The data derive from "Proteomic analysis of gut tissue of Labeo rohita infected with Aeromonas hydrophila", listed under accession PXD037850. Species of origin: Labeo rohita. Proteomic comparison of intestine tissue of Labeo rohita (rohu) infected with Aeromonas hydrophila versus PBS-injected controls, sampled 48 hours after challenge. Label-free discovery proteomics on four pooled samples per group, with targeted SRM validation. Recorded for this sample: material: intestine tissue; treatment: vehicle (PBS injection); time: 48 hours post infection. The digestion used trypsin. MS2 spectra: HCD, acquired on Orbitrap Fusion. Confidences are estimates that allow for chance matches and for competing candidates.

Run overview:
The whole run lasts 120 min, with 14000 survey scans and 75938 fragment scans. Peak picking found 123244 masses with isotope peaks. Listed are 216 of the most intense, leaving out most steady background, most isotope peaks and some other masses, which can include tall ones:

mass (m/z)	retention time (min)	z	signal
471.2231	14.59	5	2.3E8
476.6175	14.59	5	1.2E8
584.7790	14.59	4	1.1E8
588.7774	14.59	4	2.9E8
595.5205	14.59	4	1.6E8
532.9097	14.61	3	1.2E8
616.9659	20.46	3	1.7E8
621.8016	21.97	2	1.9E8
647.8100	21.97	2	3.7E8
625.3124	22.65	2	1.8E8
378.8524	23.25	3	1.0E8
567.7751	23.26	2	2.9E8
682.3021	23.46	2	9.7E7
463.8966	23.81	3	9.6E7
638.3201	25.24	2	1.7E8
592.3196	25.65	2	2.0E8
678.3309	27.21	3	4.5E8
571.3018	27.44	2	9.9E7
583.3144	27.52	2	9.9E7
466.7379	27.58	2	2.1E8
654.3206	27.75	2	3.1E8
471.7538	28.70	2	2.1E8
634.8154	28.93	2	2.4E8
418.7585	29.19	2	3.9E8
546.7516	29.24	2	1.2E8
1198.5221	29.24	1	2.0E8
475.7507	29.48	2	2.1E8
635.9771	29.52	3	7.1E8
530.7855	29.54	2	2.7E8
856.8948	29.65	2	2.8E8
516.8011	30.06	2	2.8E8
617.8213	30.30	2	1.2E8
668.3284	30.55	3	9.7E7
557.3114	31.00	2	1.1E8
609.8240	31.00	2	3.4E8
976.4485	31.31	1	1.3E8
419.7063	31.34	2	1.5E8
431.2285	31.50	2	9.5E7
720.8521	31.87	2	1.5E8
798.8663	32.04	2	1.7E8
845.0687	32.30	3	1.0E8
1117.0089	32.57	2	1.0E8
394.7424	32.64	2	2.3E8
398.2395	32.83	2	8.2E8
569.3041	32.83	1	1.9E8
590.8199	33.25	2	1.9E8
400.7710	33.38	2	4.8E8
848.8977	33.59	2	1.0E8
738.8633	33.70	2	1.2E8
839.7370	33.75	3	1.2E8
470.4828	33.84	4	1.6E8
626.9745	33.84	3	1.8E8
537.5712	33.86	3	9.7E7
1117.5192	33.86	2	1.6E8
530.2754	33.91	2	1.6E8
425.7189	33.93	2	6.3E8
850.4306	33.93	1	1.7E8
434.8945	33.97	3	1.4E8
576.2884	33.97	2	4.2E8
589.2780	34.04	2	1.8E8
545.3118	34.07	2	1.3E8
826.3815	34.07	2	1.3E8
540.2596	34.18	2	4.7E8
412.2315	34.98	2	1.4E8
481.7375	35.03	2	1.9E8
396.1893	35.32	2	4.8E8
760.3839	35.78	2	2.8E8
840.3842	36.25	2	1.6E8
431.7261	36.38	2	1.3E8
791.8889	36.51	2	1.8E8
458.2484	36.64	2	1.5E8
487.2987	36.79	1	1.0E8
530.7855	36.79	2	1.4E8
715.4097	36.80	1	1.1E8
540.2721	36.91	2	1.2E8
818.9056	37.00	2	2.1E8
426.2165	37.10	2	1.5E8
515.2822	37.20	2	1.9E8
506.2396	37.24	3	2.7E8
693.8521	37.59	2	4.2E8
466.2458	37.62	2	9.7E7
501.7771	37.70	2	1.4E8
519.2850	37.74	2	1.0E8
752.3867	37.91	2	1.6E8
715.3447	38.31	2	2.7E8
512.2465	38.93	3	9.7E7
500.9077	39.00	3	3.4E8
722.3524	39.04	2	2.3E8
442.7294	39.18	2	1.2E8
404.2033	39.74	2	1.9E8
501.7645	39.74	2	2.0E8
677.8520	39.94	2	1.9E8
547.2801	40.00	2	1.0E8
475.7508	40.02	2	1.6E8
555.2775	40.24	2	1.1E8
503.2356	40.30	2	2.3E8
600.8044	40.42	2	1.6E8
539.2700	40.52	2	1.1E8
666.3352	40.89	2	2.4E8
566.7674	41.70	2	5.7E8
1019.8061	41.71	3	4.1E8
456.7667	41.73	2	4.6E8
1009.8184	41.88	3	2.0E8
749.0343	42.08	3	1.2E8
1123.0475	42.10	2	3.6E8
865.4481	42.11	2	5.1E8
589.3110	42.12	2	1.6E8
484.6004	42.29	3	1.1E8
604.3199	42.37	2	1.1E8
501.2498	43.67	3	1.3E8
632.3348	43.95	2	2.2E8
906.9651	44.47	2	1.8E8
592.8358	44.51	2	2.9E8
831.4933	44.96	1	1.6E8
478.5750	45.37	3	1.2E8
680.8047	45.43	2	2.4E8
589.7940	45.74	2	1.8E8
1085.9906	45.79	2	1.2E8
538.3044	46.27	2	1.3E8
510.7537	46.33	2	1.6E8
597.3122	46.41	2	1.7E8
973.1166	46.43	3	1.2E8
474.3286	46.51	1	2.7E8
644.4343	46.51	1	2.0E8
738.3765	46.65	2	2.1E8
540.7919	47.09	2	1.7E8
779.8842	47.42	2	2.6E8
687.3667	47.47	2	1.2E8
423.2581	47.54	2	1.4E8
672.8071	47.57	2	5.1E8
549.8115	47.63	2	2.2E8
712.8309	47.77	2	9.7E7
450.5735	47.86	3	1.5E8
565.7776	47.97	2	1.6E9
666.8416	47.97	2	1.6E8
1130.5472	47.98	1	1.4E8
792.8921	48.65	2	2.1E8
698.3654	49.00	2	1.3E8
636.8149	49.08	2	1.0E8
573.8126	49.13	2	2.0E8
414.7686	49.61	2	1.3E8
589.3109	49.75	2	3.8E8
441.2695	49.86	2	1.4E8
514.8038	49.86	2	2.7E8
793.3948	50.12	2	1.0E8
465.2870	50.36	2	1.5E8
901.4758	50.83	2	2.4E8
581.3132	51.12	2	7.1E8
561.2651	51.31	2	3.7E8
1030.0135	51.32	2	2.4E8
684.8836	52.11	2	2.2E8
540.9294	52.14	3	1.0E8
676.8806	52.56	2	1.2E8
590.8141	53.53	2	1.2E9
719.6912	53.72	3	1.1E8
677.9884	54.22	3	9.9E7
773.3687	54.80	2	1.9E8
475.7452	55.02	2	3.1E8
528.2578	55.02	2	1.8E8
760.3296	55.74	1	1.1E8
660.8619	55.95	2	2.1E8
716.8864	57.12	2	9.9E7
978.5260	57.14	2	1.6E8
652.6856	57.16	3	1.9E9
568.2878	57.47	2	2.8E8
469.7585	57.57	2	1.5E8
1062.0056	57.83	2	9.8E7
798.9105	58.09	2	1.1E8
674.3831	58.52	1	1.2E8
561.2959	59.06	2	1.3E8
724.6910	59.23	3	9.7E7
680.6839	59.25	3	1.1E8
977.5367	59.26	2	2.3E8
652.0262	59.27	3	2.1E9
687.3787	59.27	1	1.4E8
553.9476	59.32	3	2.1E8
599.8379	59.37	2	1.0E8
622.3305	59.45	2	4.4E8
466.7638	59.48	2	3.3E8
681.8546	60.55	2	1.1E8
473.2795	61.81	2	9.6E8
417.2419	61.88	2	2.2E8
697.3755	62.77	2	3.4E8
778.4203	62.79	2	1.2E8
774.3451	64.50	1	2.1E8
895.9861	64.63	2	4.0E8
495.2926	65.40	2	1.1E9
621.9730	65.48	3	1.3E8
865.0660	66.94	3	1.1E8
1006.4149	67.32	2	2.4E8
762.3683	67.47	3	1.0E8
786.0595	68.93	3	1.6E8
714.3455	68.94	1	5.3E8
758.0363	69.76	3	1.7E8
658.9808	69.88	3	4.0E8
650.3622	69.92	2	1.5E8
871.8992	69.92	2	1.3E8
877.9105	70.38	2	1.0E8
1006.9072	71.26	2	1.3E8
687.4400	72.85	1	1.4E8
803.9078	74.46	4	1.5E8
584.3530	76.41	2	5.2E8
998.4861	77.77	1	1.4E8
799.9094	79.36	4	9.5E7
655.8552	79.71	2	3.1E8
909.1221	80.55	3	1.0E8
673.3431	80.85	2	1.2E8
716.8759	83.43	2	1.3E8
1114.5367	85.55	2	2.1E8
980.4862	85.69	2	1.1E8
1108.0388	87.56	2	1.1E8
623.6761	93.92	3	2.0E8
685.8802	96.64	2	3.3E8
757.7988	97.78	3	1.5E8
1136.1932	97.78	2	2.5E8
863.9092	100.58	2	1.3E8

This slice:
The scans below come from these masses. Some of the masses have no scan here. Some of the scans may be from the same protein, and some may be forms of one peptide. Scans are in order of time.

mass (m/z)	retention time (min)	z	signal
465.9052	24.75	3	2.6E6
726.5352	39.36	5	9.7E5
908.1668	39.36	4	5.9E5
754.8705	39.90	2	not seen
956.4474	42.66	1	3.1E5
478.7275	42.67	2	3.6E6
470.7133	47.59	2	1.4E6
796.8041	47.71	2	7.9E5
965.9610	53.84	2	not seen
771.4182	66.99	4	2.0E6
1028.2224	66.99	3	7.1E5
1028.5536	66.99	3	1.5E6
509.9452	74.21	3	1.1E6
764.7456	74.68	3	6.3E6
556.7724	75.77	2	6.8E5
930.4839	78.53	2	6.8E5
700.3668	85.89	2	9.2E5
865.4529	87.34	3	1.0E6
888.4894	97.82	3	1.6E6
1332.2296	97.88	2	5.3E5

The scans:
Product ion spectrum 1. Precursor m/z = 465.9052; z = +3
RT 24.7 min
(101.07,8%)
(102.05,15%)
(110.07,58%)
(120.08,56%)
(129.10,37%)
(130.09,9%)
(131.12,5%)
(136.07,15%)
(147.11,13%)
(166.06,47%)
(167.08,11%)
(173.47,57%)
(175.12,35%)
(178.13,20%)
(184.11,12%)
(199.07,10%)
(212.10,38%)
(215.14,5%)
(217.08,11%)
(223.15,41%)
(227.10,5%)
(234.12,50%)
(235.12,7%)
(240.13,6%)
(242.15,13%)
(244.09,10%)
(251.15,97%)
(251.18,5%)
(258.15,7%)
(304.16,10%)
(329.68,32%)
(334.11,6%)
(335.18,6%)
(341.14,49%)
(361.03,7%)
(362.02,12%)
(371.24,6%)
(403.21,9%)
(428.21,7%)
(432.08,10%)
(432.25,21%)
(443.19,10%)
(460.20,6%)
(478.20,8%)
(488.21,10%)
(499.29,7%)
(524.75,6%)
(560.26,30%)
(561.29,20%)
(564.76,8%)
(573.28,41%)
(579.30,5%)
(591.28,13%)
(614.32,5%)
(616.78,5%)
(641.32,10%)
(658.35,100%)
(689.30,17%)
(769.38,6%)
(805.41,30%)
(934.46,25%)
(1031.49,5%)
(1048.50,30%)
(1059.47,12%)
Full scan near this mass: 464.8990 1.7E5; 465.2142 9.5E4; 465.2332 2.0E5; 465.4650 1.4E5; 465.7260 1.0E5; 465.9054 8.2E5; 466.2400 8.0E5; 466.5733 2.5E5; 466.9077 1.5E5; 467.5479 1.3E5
Candidate: LHPNEFPEKER
Match probability: 0.99
Fragment matches: 175.12 y1 +R, 304.16 y2 +E, 432.25 y3 +K, 561.29 y4 +E, 658.35 y5 +P, 329.68 y5²⁺, 805.41 y6 +F, 403.21 y6²⁺, 934.46 y7 +E, 1048.50 y8 +N, 524.75 y8²⁺, 573.28 y9²⁺ +P, 428.21 y10³⁺ +H, 251.15 b2 +LH, 591.28 b5 +PNE, 641.32 y5-NH3, 564.76 y9-NH3²⁺, 223.15 a2, 184.11 internal PN-CO, 212.10 internal PN, 227.10 internal PE, 244.09 internal NE, 341.14 internal PNE, 478.20 internal HPNE, 488.21 internal PNEF, 102.05 imm E, 110.07 imm H, 120.08 imm F

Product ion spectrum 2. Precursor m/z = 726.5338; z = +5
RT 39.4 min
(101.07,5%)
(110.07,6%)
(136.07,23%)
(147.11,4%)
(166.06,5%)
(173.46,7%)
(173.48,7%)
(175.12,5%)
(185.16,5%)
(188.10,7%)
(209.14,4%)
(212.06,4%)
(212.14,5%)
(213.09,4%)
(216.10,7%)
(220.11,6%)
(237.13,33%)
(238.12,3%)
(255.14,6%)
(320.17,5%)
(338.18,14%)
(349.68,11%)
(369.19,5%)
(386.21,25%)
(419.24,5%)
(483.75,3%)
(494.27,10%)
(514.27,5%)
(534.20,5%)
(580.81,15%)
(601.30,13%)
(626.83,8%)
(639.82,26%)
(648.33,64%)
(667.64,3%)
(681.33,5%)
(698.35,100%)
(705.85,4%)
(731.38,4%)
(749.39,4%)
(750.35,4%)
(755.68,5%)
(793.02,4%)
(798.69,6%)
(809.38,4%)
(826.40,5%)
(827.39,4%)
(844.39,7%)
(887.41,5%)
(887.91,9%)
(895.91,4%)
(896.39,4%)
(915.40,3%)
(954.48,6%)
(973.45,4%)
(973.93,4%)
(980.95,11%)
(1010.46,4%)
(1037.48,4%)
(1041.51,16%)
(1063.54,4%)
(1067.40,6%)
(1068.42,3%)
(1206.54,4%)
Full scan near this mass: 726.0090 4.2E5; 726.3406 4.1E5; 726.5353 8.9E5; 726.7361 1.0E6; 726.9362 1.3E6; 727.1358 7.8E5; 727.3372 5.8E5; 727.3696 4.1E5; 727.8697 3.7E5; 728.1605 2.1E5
Candidate: VHTVGPTGPDSPDAHGQHVEYTEYNNQPSQPNR
Match probability: 0.90
Fragment matches: 175.12 y1 +R, 386.21 y3 +PN, 514.27 y4 +Q, 601.30 y5 +S, 698.35 y6 +P, 349.68 y6²⁺, 826.40 y7 +Q, 237.13 b2 +VH, 338.18 b3 +T, 494.27 b5 +VG, 749.39 b8 +PTG, 827.39 b17²⁺, 895.91 b18²⁺ +H, 1206.54 b23²⁺, 369.19 y3-NH3, 681.33 y6-NH3, 809.38 y7-NH3, 1037.48 y9-NH3, 320.17 b3-H2O, 419.24 b4-H2O, 731.38 b8-H2O, 209.14 a2, 188.10 internal SQ-CO, 213.09 internal PD, 216.10 internal SQ, 101.07 imm Q, 110.07 imm H, 136.07 imm Y

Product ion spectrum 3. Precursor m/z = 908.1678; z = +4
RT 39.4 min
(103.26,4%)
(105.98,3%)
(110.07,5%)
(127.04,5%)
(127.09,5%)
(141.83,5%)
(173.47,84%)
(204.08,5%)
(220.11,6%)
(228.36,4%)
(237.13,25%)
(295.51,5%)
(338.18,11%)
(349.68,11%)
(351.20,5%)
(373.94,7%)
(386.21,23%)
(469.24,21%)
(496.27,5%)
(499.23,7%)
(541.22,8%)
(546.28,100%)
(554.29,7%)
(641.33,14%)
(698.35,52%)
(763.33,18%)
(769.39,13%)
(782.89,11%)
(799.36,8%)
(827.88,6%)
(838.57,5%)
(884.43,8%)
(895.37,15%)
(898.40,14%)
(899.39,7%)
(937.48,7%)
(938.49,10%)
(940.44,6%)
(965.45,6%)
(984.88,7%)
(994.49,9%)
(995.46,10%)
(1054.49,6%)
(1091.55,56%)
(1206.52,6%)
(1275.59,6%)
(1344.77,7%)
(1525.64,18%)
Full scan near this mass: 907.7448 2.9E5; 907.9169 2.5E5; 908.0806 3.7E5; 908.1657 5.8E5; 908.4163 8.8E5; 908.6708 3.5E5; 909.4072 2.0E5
Candidate: VHTVGPTGPDSPDAHGQHVEYTEYNNQPSQPNR picked at isotope +1
Match probability: 0.60
Fragment matches: 386.21 y3 +PNR, 698.35 y6 +PSQ, 349.68 y6²⁺, 940.44 y8 +NQ, 1054.49 y9 +N, 237.13 b2 +VH, 338.18 b3 +T, 1206.52 b23²⁺, 110.07 imm H

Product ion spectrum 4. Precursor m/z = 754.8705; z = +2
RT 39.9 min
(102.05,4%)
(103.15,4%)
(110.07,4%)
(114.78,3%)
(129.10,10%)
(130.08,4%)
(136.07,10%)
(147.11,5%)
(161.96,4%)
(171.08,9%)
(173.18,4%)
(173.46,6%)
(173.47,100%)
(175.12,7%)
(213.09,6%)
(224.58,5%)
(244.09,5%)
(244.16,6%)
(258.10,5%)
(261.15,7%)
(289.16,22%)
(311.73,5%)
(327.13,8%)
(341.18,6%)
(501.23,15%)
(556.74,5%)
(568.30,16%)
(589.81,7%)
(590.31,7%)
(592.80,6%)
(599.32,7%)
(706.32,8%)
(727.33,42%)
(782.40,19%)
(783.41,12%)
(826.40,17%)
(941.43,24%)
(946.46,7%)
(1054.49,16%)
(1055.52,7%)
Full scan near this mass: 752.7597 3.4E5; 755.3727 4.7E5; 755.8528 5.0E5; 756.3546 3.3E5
Candidate: GGPDKLDVPEPDNR
Match probability: 0.99
Fragment matches: 175.12 y1 +R, 289.16 y2 +N, 501.23 y4 +PD, 727.33 y6 +PE, 826.40 y7 +V, 941.43 y8 +D, 1054.49 y9 +L, 327.13 b4, 568.30 b6 +KL, 782.40 b8 +DV, 341.18 internal PDK, 102.05 imm E

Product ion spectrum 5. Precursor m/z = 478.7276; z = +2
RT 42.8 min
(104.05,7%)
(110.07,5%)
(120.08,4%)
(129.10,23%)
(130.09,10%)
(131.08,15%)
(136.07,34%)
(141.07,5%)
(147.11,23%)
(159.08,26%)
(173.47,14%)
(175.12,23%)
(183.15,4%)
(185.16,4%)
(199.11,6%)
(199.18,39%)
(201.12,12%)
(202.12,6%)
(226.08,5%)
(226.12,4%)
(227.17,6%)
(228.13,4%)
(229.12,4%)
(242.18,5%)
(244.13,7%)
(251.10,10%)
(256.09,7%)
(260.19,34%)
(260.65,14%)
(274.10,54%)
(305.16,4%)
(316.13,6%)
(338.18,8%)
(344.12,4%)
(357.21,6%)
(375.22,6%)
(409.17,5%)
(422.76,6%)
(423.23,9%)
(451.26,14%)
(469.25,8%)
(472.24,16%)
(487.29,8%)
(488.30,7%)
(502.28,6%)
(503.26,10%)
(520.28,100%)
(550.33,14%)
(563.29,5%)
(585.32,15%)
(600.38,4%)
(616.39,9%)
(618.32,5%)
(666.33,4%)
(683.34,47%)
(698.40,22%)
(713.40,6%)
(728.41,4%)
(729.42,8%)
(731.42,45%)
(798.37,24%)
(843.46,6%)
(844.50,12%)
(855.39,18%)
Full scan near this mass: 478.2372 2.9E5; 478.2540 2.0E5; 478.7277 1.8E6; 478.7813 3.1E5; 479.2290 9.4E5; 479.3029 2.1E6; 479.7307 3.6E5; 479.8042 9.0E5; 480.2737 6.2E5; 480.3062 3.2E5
Candidate: TGDYPTFR
Match probability: 0.99
Fragment matches: 175.12 y1 +R, 423.23 y3 +TF, 520.28 y4 +P, 260.65 y4²⁺, 683.34 y5 +Y, 798.37 y6 +D, 855.39 y7 +G, 159.08 b2 +TG, 274.10 b3 +D, 305.16 y2-NH3, 502.28 y4-H2O, 503.26 y4-NH3, 141.07 b2-H2O, 256.09 b3-H2O, 131.08 a2, 199.11 internal PT, 120.08 imm F, 136.07 imm Y
Likely interfering peptide: LIDKLDIK/2 at m/z 479.30, with 147.11 y1, 227.17 b2, 260.19 y2, 375.22 y3, 488.30 y4, 616.39 y5, 698.40 b6, 731.42 y6

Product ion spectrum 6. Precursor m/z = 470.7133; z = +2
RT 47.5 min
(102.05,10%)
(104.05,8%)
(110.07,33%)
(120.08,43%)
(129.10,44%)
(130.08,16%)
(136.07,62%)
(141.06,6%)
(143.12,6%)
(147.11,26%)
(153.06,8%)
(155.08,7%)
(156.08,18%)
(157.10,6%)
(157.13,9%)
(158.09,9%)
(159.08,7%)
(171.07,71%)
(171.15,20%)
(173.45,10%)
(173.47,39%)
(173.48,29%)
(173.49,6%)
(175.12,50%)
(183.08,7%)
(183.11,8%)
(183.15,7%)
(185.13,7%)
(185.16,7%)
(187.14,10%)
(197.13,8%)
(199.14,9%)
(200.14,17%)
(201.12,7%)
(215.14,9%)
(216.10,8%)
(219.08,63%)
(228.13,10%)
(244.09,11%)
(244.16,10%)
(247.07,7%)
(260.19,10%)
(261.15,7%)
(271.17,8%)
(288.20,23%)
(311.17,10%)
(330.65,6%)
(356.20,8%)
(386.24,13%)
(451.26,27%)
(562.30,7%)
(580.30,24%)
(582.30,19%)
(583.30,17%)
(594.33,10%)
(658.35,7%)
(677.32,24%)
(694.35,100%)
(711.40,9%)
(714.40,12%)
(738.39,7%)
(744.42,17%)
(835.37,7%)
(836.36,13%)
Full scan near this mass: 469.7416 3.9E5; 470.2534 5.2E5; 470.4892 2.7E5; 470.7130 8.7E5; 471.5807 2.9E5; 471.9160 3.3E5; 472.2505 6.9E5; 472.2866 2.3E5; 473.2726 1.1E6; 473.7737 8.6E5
Candidate: DMNEYIR
Match probability: 0.98
Fragment matches: 175.12 y1 +R, 288.20 y2 +I, 451.26 y3 +Y, 580.30 y4 +E, 694.35 y5 +N, 247.07 b2 +DM, 158.09 y1-NH3, 271.17 y2-NH3, 562.30 y4-H2O, 677.32 y5-NH3, 219.08 a2, 102.05 imm E, 104.05 imm M, 136.07 imm Y

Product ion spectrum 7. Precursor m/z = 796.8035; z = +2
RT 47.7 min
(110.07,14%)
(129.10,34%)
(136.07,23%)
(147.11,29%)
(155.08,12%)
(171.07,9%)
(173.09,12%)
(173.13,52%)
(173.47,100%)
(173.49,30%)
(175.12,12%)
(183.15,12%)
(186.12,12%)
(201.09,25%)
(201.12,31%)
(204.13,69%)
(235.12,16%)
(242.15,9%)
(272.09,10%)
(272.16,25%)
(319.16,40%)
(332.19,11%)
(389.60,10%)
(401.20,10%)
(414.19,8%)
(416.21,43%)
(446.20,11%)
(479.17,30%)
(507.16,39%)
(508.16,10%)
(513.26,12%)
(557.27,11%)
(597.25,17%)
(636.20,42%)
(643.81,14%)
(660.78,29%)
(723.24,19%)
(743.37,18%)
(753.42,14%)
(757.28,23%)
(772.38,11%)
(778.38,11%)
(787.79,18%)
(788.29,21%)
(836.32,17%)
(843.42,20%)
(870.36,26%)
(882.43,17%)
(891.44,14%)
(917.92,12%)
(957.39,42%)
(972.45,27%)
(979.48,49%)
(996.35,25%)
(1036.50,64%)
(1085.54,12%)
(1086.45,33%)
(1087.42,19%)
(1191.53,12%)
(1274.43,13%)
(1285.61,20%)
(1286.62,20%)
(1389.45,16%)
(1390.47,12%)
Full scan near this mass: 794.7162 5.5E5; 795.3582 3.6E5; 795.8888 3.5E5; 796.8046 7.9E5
Candidate: C[+39.9949]EPHESIC[+57.0215]YDDGK
Match probability: 0.75
Fragment matches: 147.11 y1 +K, 204.13 y2 +G, 319.16 y3 +D, 597.25 y5 +YD, 757.28 y6 +C[+57.0215], 870.36 y7 +I, 957.39 y8 +S, 1086.45 y9 +E, 660.78 y11²⁺ +PH, 507.16 b4, 636.20 b5 +E, 723.24 b6 +S, 836.32 b7 +I, 996.35 b8 +C[+57.0215], 1274.43 b10 +YD, 1389.45 b11 +D, 129.10 y1-H2O, 186.12 y2-H2O, 479.17 a4, 787.79 p-H2O²⁺, 788.29 p-NH3²⁺, 110.07 imm H, 136.07 imm Y

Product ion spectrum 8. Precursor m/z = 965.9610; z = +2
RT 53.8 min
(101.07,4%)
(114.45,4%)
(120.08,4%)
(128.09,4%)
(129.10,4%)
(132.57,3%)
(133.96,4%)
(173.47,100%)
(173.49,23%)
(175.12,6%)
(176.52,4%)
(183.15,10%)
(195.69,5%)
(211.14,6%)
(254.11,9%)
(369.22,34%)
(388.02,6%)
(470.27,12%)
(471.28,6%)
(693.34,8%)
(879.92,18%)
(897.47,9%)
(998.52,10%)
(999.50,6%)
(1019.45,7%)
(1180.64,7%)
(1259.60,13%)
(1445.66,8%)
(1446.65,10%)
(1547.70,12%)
Candidate: SSPLTGEC[+57.0215]TTAENITPPR
Match probability: 0.90
Fragment matches: 175.12 y1 +R, 369.22 y3 +PP, 470.27 y4 +T, 897.47 y8, 998.52 y9 +T, 1259.60 y11 +C[+57.0215]T, 1445.66 y13 +GE, 254.11 b3-H2O

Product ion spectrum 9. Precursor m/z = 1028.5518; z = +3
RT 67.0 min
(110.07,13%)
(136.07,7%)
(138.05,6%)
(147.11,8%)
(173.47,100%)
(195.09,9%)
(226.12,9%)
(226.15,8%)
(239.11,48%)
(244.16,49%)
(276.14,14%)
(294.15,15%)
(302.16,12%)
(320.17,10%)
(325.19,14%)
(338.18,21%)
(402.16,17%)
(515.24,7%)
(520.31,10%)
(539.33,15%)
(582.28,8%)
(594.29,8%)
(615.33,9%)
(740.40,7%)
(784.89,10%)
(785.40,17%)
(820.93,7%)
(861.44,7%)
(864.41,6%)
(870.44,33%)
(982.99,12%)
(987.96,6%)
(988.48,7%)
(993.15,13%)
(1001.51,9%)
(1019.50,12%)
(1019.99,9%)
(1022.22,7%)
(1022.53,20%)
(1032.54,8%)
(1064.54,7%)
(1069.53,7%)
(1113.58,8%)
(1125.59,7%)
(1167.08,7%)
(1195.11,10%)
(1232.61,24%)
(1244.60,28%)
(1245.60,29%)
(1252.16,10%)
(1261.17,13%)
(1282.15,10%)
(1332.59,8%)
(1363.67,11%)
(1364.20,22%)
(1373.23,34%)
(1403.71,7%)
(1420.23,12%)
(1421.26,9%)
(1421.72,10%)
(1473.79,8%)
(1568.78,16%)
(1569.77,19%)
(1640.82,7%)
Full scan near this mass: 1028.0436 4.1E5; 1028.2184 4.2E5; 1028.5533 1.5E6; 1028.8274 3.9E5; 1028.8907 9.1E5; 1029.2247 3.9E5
Candidate: HTVPQPNQPRPQPYVPQVGETLVYIPK picked at isotope +1
Match probability: 0.90
Fragment matches: 147.11 y1 +K, 244.16 y2 +P, 520.31 y4 +YI, 1373.23 y24²⁺, 239.11 b2 +HT, 338.18 b3 +V, 1640.82 b14, 870.44 b15²⁺ +V, 982.99 b17²⁺ +PQ, 1032.54 b18²⁺ +V, 1282.15 b23²⁺, 1420.23 b25²⁺ +YI, 226.15 y2-H2O, 615.33 y11-NH3²⁺, 1252.16 y22-NH3²⁺, 320.17 b3-H2O, 1363.67 b12-NH3, 861.44 b15-H2O²⁺, 1167.08 b21-H2O²⁺, 1022.22 p-H2O³⁺, 1022.53 p-NH3³⁺, 325.19 internal VPQ, 110.07 imm H, 136.07 imm Y

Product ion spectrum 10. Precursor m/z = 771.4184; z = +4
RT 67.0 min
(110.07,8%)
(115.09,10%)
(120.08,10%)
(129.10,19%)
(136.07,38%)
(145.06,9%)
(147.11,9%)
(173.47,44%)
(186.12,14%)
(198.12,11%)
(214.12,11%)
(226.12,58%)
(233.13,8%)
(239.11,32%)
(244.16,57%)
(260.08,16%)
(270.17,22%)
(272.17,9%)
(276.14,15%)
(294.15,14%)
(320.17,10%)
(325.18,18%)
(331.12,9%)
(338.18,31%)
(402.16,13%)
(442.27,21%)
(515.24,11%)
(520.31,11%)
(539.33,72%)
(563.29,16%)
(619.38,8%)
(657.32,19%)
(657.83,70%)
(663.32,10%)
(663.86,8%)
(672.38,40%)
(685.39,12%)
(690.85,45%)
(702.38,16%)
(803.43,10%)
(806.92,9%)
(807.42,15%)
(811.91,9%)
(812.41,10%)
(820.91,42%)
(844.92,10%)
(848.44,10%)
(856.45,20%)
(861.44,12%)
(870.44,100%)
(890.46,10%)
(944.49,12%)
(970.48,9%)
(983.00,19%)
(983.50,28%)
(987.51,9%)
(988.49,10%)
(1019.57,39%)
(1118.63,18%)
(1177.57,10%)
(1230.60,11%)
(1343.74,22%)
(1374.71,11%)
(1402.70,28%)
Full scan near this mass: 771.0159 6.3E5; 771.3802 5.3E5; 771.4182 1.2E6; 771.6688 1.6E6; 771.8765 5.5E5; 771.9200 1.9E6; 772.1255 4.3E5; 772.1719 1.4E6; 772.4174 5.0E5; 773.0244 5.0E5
Candidate: HTVPQPNQPRPQPYVPQVGETLVYIPK
Match probability: 0.99
Fragment matches: 147.11 y1 +K, 244.16 y2 +P, 520.31 y4 +YI, 619.38 y5 +V, 1019.57 y9, 1118.63 y10 +V, 1343.74 y12 +PQ, 672.38 y12²⁺, 239.11 b2 +HT, 338.18 b3 +V, 563.29 b5 +PQ, 690.85 b12²⁺, 820.91 b14²⁺ +PY, 870.44 b15²⁺ +V, 983.00 b17²⁺ +PQ, 129.10 y1-H2O, 663.86 y12-NH3²⁺, 320.17 b3-H2O, 811.91 b14-H2O²⁺, 861.44 b15-H2O²⁺, 198.12 internal PQ-CO, 226.12 internal PQ, 325.18 internal VPQ, 110.07 imm H, 136.07 imm Y, 812.41 b14-H2O²⁺+i, 983.50 b17²⁺+i

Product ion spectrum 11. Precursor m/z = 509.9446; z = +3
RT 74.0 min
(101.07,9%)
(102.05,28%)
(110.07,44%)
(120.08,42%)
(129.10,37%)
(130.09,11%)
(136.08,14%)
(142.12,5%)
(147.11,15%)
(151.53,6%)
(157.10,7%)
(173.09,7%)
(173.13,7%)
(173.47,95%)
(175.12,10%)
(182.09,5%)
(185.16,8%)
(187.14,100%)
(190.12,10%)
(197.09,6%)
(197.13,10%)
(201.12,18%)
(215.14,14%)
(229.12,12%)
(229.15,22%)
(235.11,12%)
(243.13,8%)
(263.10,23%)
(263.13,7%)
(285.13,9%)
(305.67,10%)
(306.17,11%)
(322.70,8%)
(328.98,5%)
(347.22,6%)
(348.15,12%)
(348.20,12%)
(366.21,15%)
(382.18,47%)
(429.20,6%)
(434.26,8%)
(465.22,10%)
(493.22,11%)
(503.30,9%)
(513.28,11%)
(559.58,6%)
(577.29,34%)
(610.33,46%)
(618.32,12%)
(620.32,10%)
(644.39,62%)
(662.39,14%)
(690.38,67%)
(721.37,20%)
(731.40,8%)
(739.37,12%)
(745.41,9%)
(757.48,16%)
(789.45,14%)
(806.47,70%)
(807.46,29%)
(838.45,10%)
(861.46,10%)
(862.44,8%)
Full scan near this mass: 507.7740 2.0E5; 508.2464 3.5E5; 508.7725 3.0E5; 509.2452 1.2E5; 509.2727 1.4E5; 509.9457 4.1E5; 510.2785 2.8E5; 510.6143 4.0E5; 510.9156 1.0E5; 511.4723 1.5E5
Candidate: KTFAEIVEPFHPI
Match probability: 0.99
Fragment matches: 229.15 y2 +PI, 366.21 y3 +H, 513.28 y4 +F, 610.33 y5 +P, 305.67 y5²⁺, 739.37 y6 +E, 838.45 y7 +V, 577.29 b5, 690.38 b6 +I, 789.45 b7 +V, 348.20 y3-H2O, 721.37 y6-H2O, 348.15 internal FAE, 382.18 internal PFH, 102.05 imm E, 110.07 imm H, 120.08 imm F

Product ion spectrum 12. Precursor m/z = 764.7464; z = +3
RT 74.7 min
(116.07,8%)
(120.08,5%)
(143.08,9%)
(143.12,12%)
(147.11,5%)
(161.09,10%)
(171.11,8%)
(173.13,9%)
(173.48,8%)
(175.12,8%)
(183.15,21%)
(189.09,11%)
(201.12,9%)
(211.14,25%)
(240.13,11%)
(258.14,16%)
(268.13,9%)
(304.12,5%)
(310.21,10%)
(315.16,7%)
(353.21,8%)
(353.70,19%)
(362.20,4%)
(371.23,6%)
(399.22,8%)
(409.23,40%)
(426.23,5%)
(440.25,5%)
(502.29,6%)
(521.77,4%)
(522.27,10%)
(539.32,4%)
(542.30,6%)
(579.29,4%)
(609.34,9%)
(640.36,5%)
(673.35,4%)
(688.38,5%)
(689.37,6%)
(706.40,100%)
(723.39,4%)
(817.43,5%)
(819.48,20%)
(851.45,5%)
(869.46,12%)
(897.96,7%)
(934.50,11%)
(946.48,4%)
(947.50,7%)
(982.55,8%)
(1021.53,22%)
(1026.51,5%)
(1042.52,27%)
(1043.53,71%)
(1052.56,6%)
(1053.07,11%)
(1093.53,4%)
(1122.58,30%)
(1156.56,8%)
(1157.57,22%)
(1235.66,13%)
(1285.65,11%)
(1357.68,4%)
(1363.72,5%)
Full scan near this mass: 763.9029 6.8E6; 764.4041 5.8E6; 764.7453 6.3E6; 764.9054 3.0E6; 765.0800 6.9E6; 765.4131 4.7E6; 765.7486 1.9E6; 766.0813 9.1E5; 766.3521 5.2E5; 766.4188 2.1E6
Candidate: STPLVGTATTQLTSDLPSLPHR
Match probability: 0.99
Fragment matches: 175.12 y1 +R, 409.23 y3 +PH, 609.34 y5 +SL, 706.40 y6 +P, 353.70 y6²⁺, 819.48 y7 +L, 934.50 y8 +D, 1021.53 y9 +S, 1122.58 y10 +T, 1235.66 y11 +L, 1363.72 y12 +Q, 897.96 y17²⁺, 947.50 y18²⁺ +V, 1052.56 y20²⁺ +PL, 189.09 b2 +ST, 399.22 b4 +PL, 688.38 y6-H2O, 689.37 y6-NH3, 268.13 b3-H2O, 161.09 a2, 258.14 a3, 173.13 internal SL-CO, 183.15 internal PL-CO, 201.12 internal SL, 211.14 internal PL, 310.21 internal PLV, 539.32 internal PLVGTA, 1053.07 y20²⁺+i
Likely interfering peptide: GISLNPEQWNQLK/2 at m/z 763.90, with 147.11 y1, 171.11 b2, 371.23 b4, 502.29 y4, 1042.52 y8, 1156.56 y9

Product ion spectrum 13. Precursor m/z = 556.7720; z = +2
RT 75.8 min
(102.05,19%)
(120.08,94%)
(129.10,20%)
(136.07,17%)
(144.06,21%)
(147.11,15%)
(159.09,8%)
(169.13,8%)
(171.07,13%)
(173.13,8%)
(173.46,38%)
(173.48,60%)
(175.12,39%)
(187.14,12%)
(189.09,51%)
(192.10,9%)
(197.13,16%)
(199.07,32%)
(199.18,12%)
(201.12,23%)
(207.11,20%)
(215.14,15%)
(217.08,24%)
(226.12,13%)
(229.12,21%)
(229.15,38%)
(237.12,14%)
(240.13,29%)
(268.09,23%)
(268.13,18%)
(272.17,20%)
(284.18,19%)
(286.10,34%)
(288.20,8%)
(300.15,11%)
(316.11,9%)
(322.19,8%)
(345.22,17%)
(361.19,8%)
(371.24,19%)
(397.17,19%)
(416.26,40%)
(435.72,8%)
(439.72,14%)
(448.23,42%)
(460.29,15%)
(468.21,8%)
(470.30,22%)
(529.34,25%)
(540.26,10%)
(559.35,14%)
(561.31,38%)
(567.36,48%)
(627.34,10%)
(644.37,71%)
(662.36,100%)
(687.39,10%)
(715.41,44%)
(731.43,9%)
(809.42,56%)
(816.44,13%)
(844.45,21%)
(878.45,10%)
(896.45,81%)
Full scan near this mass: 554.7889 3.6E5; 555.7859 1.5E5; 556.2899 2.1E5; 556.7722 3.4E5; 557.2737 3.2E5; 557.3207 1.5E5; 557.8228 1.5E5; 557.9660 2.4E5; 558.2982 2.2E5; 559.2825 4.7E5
Candidate: DTSFTLSWR
Match probability: 0.99
Fragment matches: 175.12 y1 +R, 361.19 y2 +W, 448.23 y3 +S, 561.31 y4 +L, 662.36 y5 +T, 809.42 y6 +F, 896.45 y7 +S, 217.08 b2 +DT, 878.45 y7-H2O, 439.72 y7-H2O²⁺, 199.07 b2-H2O, 286.10 b3-H2O, 189.09 a2, 120.08 imm F, 159.09 imm W

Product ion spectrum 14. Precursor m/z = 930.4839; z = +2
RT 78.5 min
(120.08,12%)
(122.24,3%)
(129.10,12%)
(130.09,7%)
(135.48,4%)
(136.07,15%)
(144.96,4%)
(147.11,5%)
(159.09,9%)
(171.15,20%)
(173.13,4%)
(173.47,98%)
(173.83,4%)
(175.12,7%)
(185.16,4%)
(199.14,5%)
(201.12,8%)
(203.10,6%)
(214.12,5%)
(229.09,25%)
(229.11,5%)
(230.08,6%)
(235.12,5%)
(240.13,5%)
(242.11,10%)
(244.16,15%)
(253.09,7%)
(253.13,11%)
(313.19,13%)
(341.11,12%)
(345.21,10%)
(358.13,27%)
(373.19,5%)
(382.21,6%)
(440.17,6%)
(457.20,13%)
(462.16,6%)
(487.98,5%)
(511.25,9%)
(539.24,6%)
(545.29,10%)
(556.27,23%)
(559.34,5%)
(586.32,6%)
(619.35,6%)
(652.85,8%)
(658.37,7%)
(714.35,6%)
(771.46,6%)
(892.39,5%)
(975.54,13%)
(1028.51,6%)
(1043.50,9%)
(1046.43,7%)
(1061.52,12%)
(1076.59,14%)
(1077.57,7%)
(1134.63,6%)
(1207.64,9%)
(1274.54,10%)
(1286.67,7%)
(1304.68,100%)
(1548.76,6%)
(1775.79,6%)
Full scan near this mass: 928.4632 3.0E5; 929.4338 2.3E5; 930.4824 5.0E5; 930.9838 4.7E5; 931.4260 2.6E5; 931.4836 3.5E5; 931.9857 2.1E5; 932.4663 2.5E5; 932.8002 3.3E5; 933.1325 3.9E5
Candidate: VVNNEPMTGFLIEATPK
Match probability: 0.99
Fragment matches: 147.11 y1 +K, 244.16 y2 +P, 345.21 y3 +T, 545.29 y5 +EA, 658.37 y6 +I, 771.46 y7 +L, 975.54 y9 +GF, 1076.59 y10 +T, 1207.64 y11 +M, 1304.68 y12 +P, 652.85 y12²⁺, 199.14 b2 +VV, 313.19 b3 +N, 556.27 b5 +NE, 129.10 y1-H2O, 130.09 y1-NH3, 1286.67 y12-H2O, 539.24 b5-NH3, 171.15 a2, 358.13 internal NNE, 457.20 internal VNNE, 120.08 imm F

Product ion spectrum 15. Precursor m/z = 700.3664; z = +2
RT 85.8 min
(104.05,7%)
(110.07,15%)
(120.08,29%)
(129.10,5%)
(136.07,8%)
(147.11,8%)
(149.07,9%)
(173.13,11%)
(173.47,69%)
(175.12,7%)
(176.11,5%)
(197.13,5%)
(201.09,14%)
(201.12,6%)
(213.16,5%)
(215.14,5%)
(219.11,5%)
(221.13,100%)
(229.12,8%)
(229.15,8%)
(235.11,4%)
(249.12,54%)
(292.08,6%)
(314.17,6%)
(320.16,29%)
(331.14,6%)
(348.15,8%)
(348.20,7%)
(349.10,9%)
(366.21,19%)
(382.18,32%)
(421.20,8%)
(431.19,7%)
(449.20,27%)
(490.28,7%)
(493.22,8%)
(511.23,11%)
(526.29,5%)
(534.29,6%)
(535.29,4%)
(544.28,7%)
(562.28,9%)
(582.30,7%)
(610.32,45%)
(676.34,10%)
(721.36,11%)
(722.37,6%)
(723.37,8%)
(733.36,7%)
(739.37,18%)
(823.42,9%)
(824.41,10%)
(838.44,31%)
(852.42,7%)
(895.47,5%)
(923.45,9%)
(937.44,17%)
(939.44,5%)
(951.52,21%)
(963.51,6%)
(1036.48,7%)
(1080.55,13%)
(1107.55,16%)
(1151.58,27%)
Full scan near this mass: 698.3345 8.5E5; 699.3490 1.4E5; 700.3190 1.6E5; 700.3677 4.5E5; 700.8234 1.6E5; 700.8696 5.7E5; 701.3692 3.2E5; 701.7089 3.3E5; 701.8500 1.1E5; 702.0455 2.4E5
Against scan 11, the neutral mass is about 128.09 Da lighter. The peaks in common include scan 11's y2, y3, y6 and y7. Moved by the same mass: that scan's b5 to 449.20 (b4 here), b6 to 562.28 (b5 here).
Candidate: TFAEIVEPFHPI
Match probability: 0.99
Fragment matches: 229.15 y2 +PI, 366.21 y3 +H, 739.37 y6 +EPF, 838.44 y7 +V, 951.52 y8 +I, 1080.55 y9 +E, 249.12 b2 +TF, 320.16 b3 +A, 449.20 b4 +E, 562.28 b5 +I, 348.20 y3-H2O, 721.36 y6-H2O, 431.19 b4-H2O, 221.13 a2, 421.20 a4, 534.29 a5, 201.09 internal AE, 201.12 internal VE-CO, 213.16 internal IV, 219.11 internal FA, 229.12 internal VE, 314.17 internal AEI, 348.15 internal FAE, 382.18 internal PFH, 511.23 internal EPFH, 110.07 imm H, 120.08 imm F

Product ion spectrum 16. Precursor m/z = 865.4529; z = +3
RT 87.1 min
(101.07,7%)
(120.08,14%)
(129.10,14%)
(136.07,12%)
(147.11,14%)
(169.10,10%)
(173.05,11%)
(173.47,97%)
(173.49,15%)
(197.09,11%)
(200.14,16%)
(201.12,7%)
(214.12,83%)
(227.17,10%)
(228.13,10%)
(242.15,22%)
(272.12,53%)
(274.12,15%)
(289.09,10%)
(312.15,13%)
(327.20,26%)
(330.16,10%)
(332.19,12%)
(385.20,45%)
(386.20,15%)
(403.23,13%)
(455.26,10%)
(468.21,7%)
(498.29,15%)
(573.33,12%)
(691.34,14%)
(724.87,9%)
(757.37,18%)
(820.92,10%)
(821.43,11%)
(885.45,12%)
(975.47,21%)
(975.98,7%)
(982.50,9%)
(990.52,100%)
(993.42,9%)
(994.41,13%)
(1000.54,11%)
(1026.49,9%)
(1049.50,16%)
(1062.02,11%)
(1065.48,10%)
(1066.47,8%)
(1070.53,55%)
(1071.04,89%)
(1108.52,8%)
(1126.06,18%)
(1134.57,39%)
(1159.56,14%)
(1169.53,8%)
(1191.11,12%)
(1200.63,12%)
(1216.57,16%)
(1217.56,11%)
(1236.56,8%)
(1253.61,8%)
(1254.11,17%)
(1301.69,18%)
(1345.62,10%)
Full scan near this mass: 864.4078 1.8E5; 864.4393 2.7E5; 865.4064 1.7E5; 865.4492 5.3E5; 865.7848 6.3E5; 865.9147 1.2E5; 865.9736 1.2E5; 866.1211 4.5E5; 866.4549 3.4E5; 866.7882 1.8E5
Candidate: VNIQC[+57.0215]PIEC[+57.0215]LRPELLADAVANAK
Match probability: 0.90
Fragment matches: 147.11 y1 +K, 332.19 y3 +NA, 403.23 y4 +A, 573.33 y6 +AV, 885.45 y16²⁺, 990.52 y18²⁺ +PI, 1070.53 y19²⁺ +C[+57.0215], 1134.57 y20²⁺ +Q, 1191.11 y21²⁺ +I, 214.12 b2 +VN, 327.20 b3 +I, 455.26 b4 +Q, 129.10 y1-H2O, 200.14 y2-H2O, 201.12 y2-NH3, 386.20 y4-NH3, 1062.02 y19-NH3²⁺, 1126.06 y20-NH3²⁺, 197.09 b2-NH3, 242.15 internal AVA, 101.07 imm Q, 1071.04 y19²⁺+i

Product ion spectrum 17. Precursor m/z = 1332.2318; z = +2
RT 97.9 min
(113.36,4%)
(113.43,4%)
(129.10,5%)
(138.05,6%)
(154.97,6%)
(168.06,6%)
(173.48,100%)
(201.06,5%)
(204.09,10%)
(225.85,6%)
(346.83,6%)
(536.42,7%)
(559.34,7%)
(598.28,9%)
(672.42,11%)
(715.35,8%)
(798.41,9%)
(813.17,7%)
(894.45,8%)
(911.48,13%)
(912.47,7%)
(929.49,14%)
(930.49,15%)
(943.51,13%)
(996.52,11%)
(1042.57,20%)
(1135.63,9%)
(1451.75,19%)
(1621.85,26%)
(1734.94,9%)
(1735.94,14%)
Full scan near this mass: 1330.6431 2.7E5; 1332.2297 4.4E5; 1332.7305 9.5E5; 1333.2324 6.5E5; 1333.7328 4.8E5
Candidate: VPGTTTSATLIGLTSGASYNVIVEALK
Match probability: 0.90
Fragment matches: 559.34 y5, 672.42 y6 +I, 1135.63 y10, 1451.75 y14, 1621.85 y16 +GL, 1734.94 y17 +I, 715.35 b8, 929.49 b10 +TL, 1042.57 b11 +I, 129.10 y1-H2O, 798.41 b9-H2O, 911.48 b10-H2O, 930.49 b10+i, 1735.94 y17+i

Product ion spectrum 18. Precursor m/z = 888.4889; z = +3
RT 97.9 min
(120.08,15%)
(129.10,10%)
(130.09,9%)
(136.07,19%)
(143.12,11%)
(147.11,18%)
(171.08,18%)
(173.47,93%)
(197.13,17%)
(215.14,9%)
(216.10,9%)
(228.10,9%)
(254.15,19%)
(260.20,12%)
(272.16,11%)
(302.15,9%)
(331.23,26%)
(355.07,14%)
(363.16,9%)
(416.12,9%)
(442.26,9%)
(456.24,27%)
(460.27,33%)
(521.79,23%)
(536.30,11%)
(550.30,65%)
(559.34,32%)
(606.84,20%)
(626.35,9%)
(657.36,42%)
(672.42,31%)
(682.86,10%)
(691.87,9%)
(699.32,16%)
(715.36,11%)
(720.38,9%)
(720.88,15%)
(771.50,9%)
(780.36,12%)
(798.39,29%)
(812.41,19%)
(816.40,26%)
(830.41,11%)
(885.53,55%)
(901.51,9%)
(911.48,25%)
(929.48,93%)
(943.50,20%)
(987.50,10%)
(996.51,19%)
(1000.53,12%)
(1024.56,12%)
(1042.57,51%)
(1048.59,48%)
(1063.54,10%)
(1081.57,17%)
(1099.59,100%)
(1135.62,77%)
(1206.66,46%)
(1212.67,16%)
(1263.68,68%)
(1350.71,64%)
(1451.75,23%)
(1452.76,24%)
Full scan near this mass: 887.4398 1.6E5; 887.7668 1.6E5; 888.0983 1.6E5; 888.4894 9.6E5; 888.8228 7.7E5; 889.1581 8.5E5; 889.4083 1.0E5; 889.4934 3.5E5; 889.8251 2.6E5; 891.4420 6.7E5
The same neutral mass as scan 17, at another charge and at about the same time. Shared peaks include that scan's b8, b10, b11, y5, y6, y10 and y14.
Candidate: VPGTTTSATLIGLTSGASYNVIVEALK
Match probability: 0.80
Alternative assignments: PVGTTTSATLIGLTSGASYNVIVEALK (0.20)
Fragment matches for the leading candidate: 147.11 y1 +K, 260.20 y2 +L, 331.23 y3 +A, 460.27 y4 +E, 559.34 y5 +V, 672.42 y6 +I, 771.50 y7 +V, 885.53 y8 +N, 1048.59 y9 +Y, 1135.62 y10 +S, 1206.66 y11 +A, 1263.68 y12 +G, 1350.71 y13 +S, 1451.75 y14 +T, 197.13 b2 +VP, 254.15 b3 +G, 456.24 b5 +TT, 715.36 b8 +TSA, 816.40 b9 +T, 929.48 b10 +L, 1042.57 b11 +I, 1099.59 b12 +G, 1212.67 b13 +L, 129.10 y1-H2O, 130.09 y1-NH3, 442.26 y4-H2O, 798.39 b9-H2O, 911.48 b10-H2O, 1024.56 b11-H2O, 1081.57 b12-H2O, 215.14 internal TL, 216.10 internal SGA, 272.16 internal GLT, 136.07 imm Y, 1452.76 y14+i

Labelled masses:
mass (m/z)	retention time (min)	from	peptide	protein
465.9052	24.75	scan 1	LHPNEFPEKER	NADH dehydrogenase [ubiquinone] 1 subunit C2 (A0A498MXI2)
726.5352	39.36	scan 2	VHTVGPTGPDSPDAHGQHVEYTEYNNQPSQPNR	Fibronectin (A0A498NCX8)
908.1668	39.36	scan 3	VHTVGPTGPDSPDAHGQHVEYTEYNNQPSQPNR picked at isotope +1 (uncertain)	Fibronectin (A0A498NCX8), if the peptide is right
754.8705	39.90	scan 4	GGPDKLDVPEPDNR	Fibronectin (A0A498NCX8)
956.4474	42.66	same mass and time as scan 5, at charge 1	TGDYPTFR	Fibronectin (A0A498NCX8)
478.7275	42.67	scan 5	TGDYPTFR	Fibronectin (A0A498NCX8)
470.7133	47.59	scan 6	DMNEYIR	NADH dehydrogenase [ubiquinone] 1 subunit C2 (A0A498MXI2)
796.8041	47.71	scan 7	C[+39.9949]EPHESIC[+57.0215]YDDGK (uncertain)	Fibronectin (A0A498NCX8), if the peptide is right
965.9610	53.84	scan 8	SSPLTGEC[+57.0215]TTAENITPPR	Fibronectin (A0A498NCX8)
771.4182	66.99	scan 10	HTVPQPNQPRPQPYVPQVGETLVYIPK	Fibronectin (A0A498NCX8)
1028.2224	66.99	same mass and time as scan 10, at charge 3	HTVPQPNQPRPQPYVPQVGETLVYIPK	Fibronectin (A0A498NCX8)
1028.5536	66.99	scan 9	HTVPQPNQPRPQPYVPQVGETLVYIPK picked at isotope +1	Fibronectin (A0A498NCX8)
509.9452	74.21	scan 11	KTFAEIVEPFHPI	NADH dehydrogenase [ubiquinone] 1 subunit C2 (A0A498MXI2)
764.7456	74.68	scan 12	STPLVGTATTQLTSDLPSLPHR	Fibronectin (A0A498NCX8)
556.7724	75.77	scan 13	DTSFTLSWR	Fibronectin (A0A498NCX8)
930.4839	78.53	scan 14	VVNNEPMTGFLIEATPK	Fibronectin (A0A498NCX8)
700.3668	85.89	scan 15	TFAEIVEPFHPI	NADH dehydrogenase [ubiquinone] 1 subunit C2 (A0A498MXI2)
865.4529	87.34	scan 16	VNIQC[+57.0215]PIEC[+57.0215]LRPELLADAVANAK	Fibronectin (A0A498NCX8)
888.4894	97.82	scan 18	VPGTTTSATLIGLTSGASYNVIVEALK (uncertain)	Fibronectin (A0A498NCX8), if the peptide is right
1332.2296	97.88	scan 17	VPGTTTSATLIGLTSGASYNVIVEALK	Fibronectin (A0A498NCX8)

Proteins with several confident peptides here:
- Scans 1, 6, 11 and 15: 4 peptides of NADH dehydrogenase [ubiquinone] 1 subunit C2 (ROHU_005899, A0A498MXI2). These scans cover residues 79-109 of its 110 residues.
- Scans 2, 4, 5, 8, 9, 10, 12, 13, 14, 16 and 17: 10 peptides of Fibronectin (ROHU_018088, A0A498NCX8). These scans cover residues 1752-1769, 1778-1811, 1938-2006, 2014-2040, 2113-2139 and 2318-2340 of its 2343 residues. Scans 3, 7 and 18 may belong here too.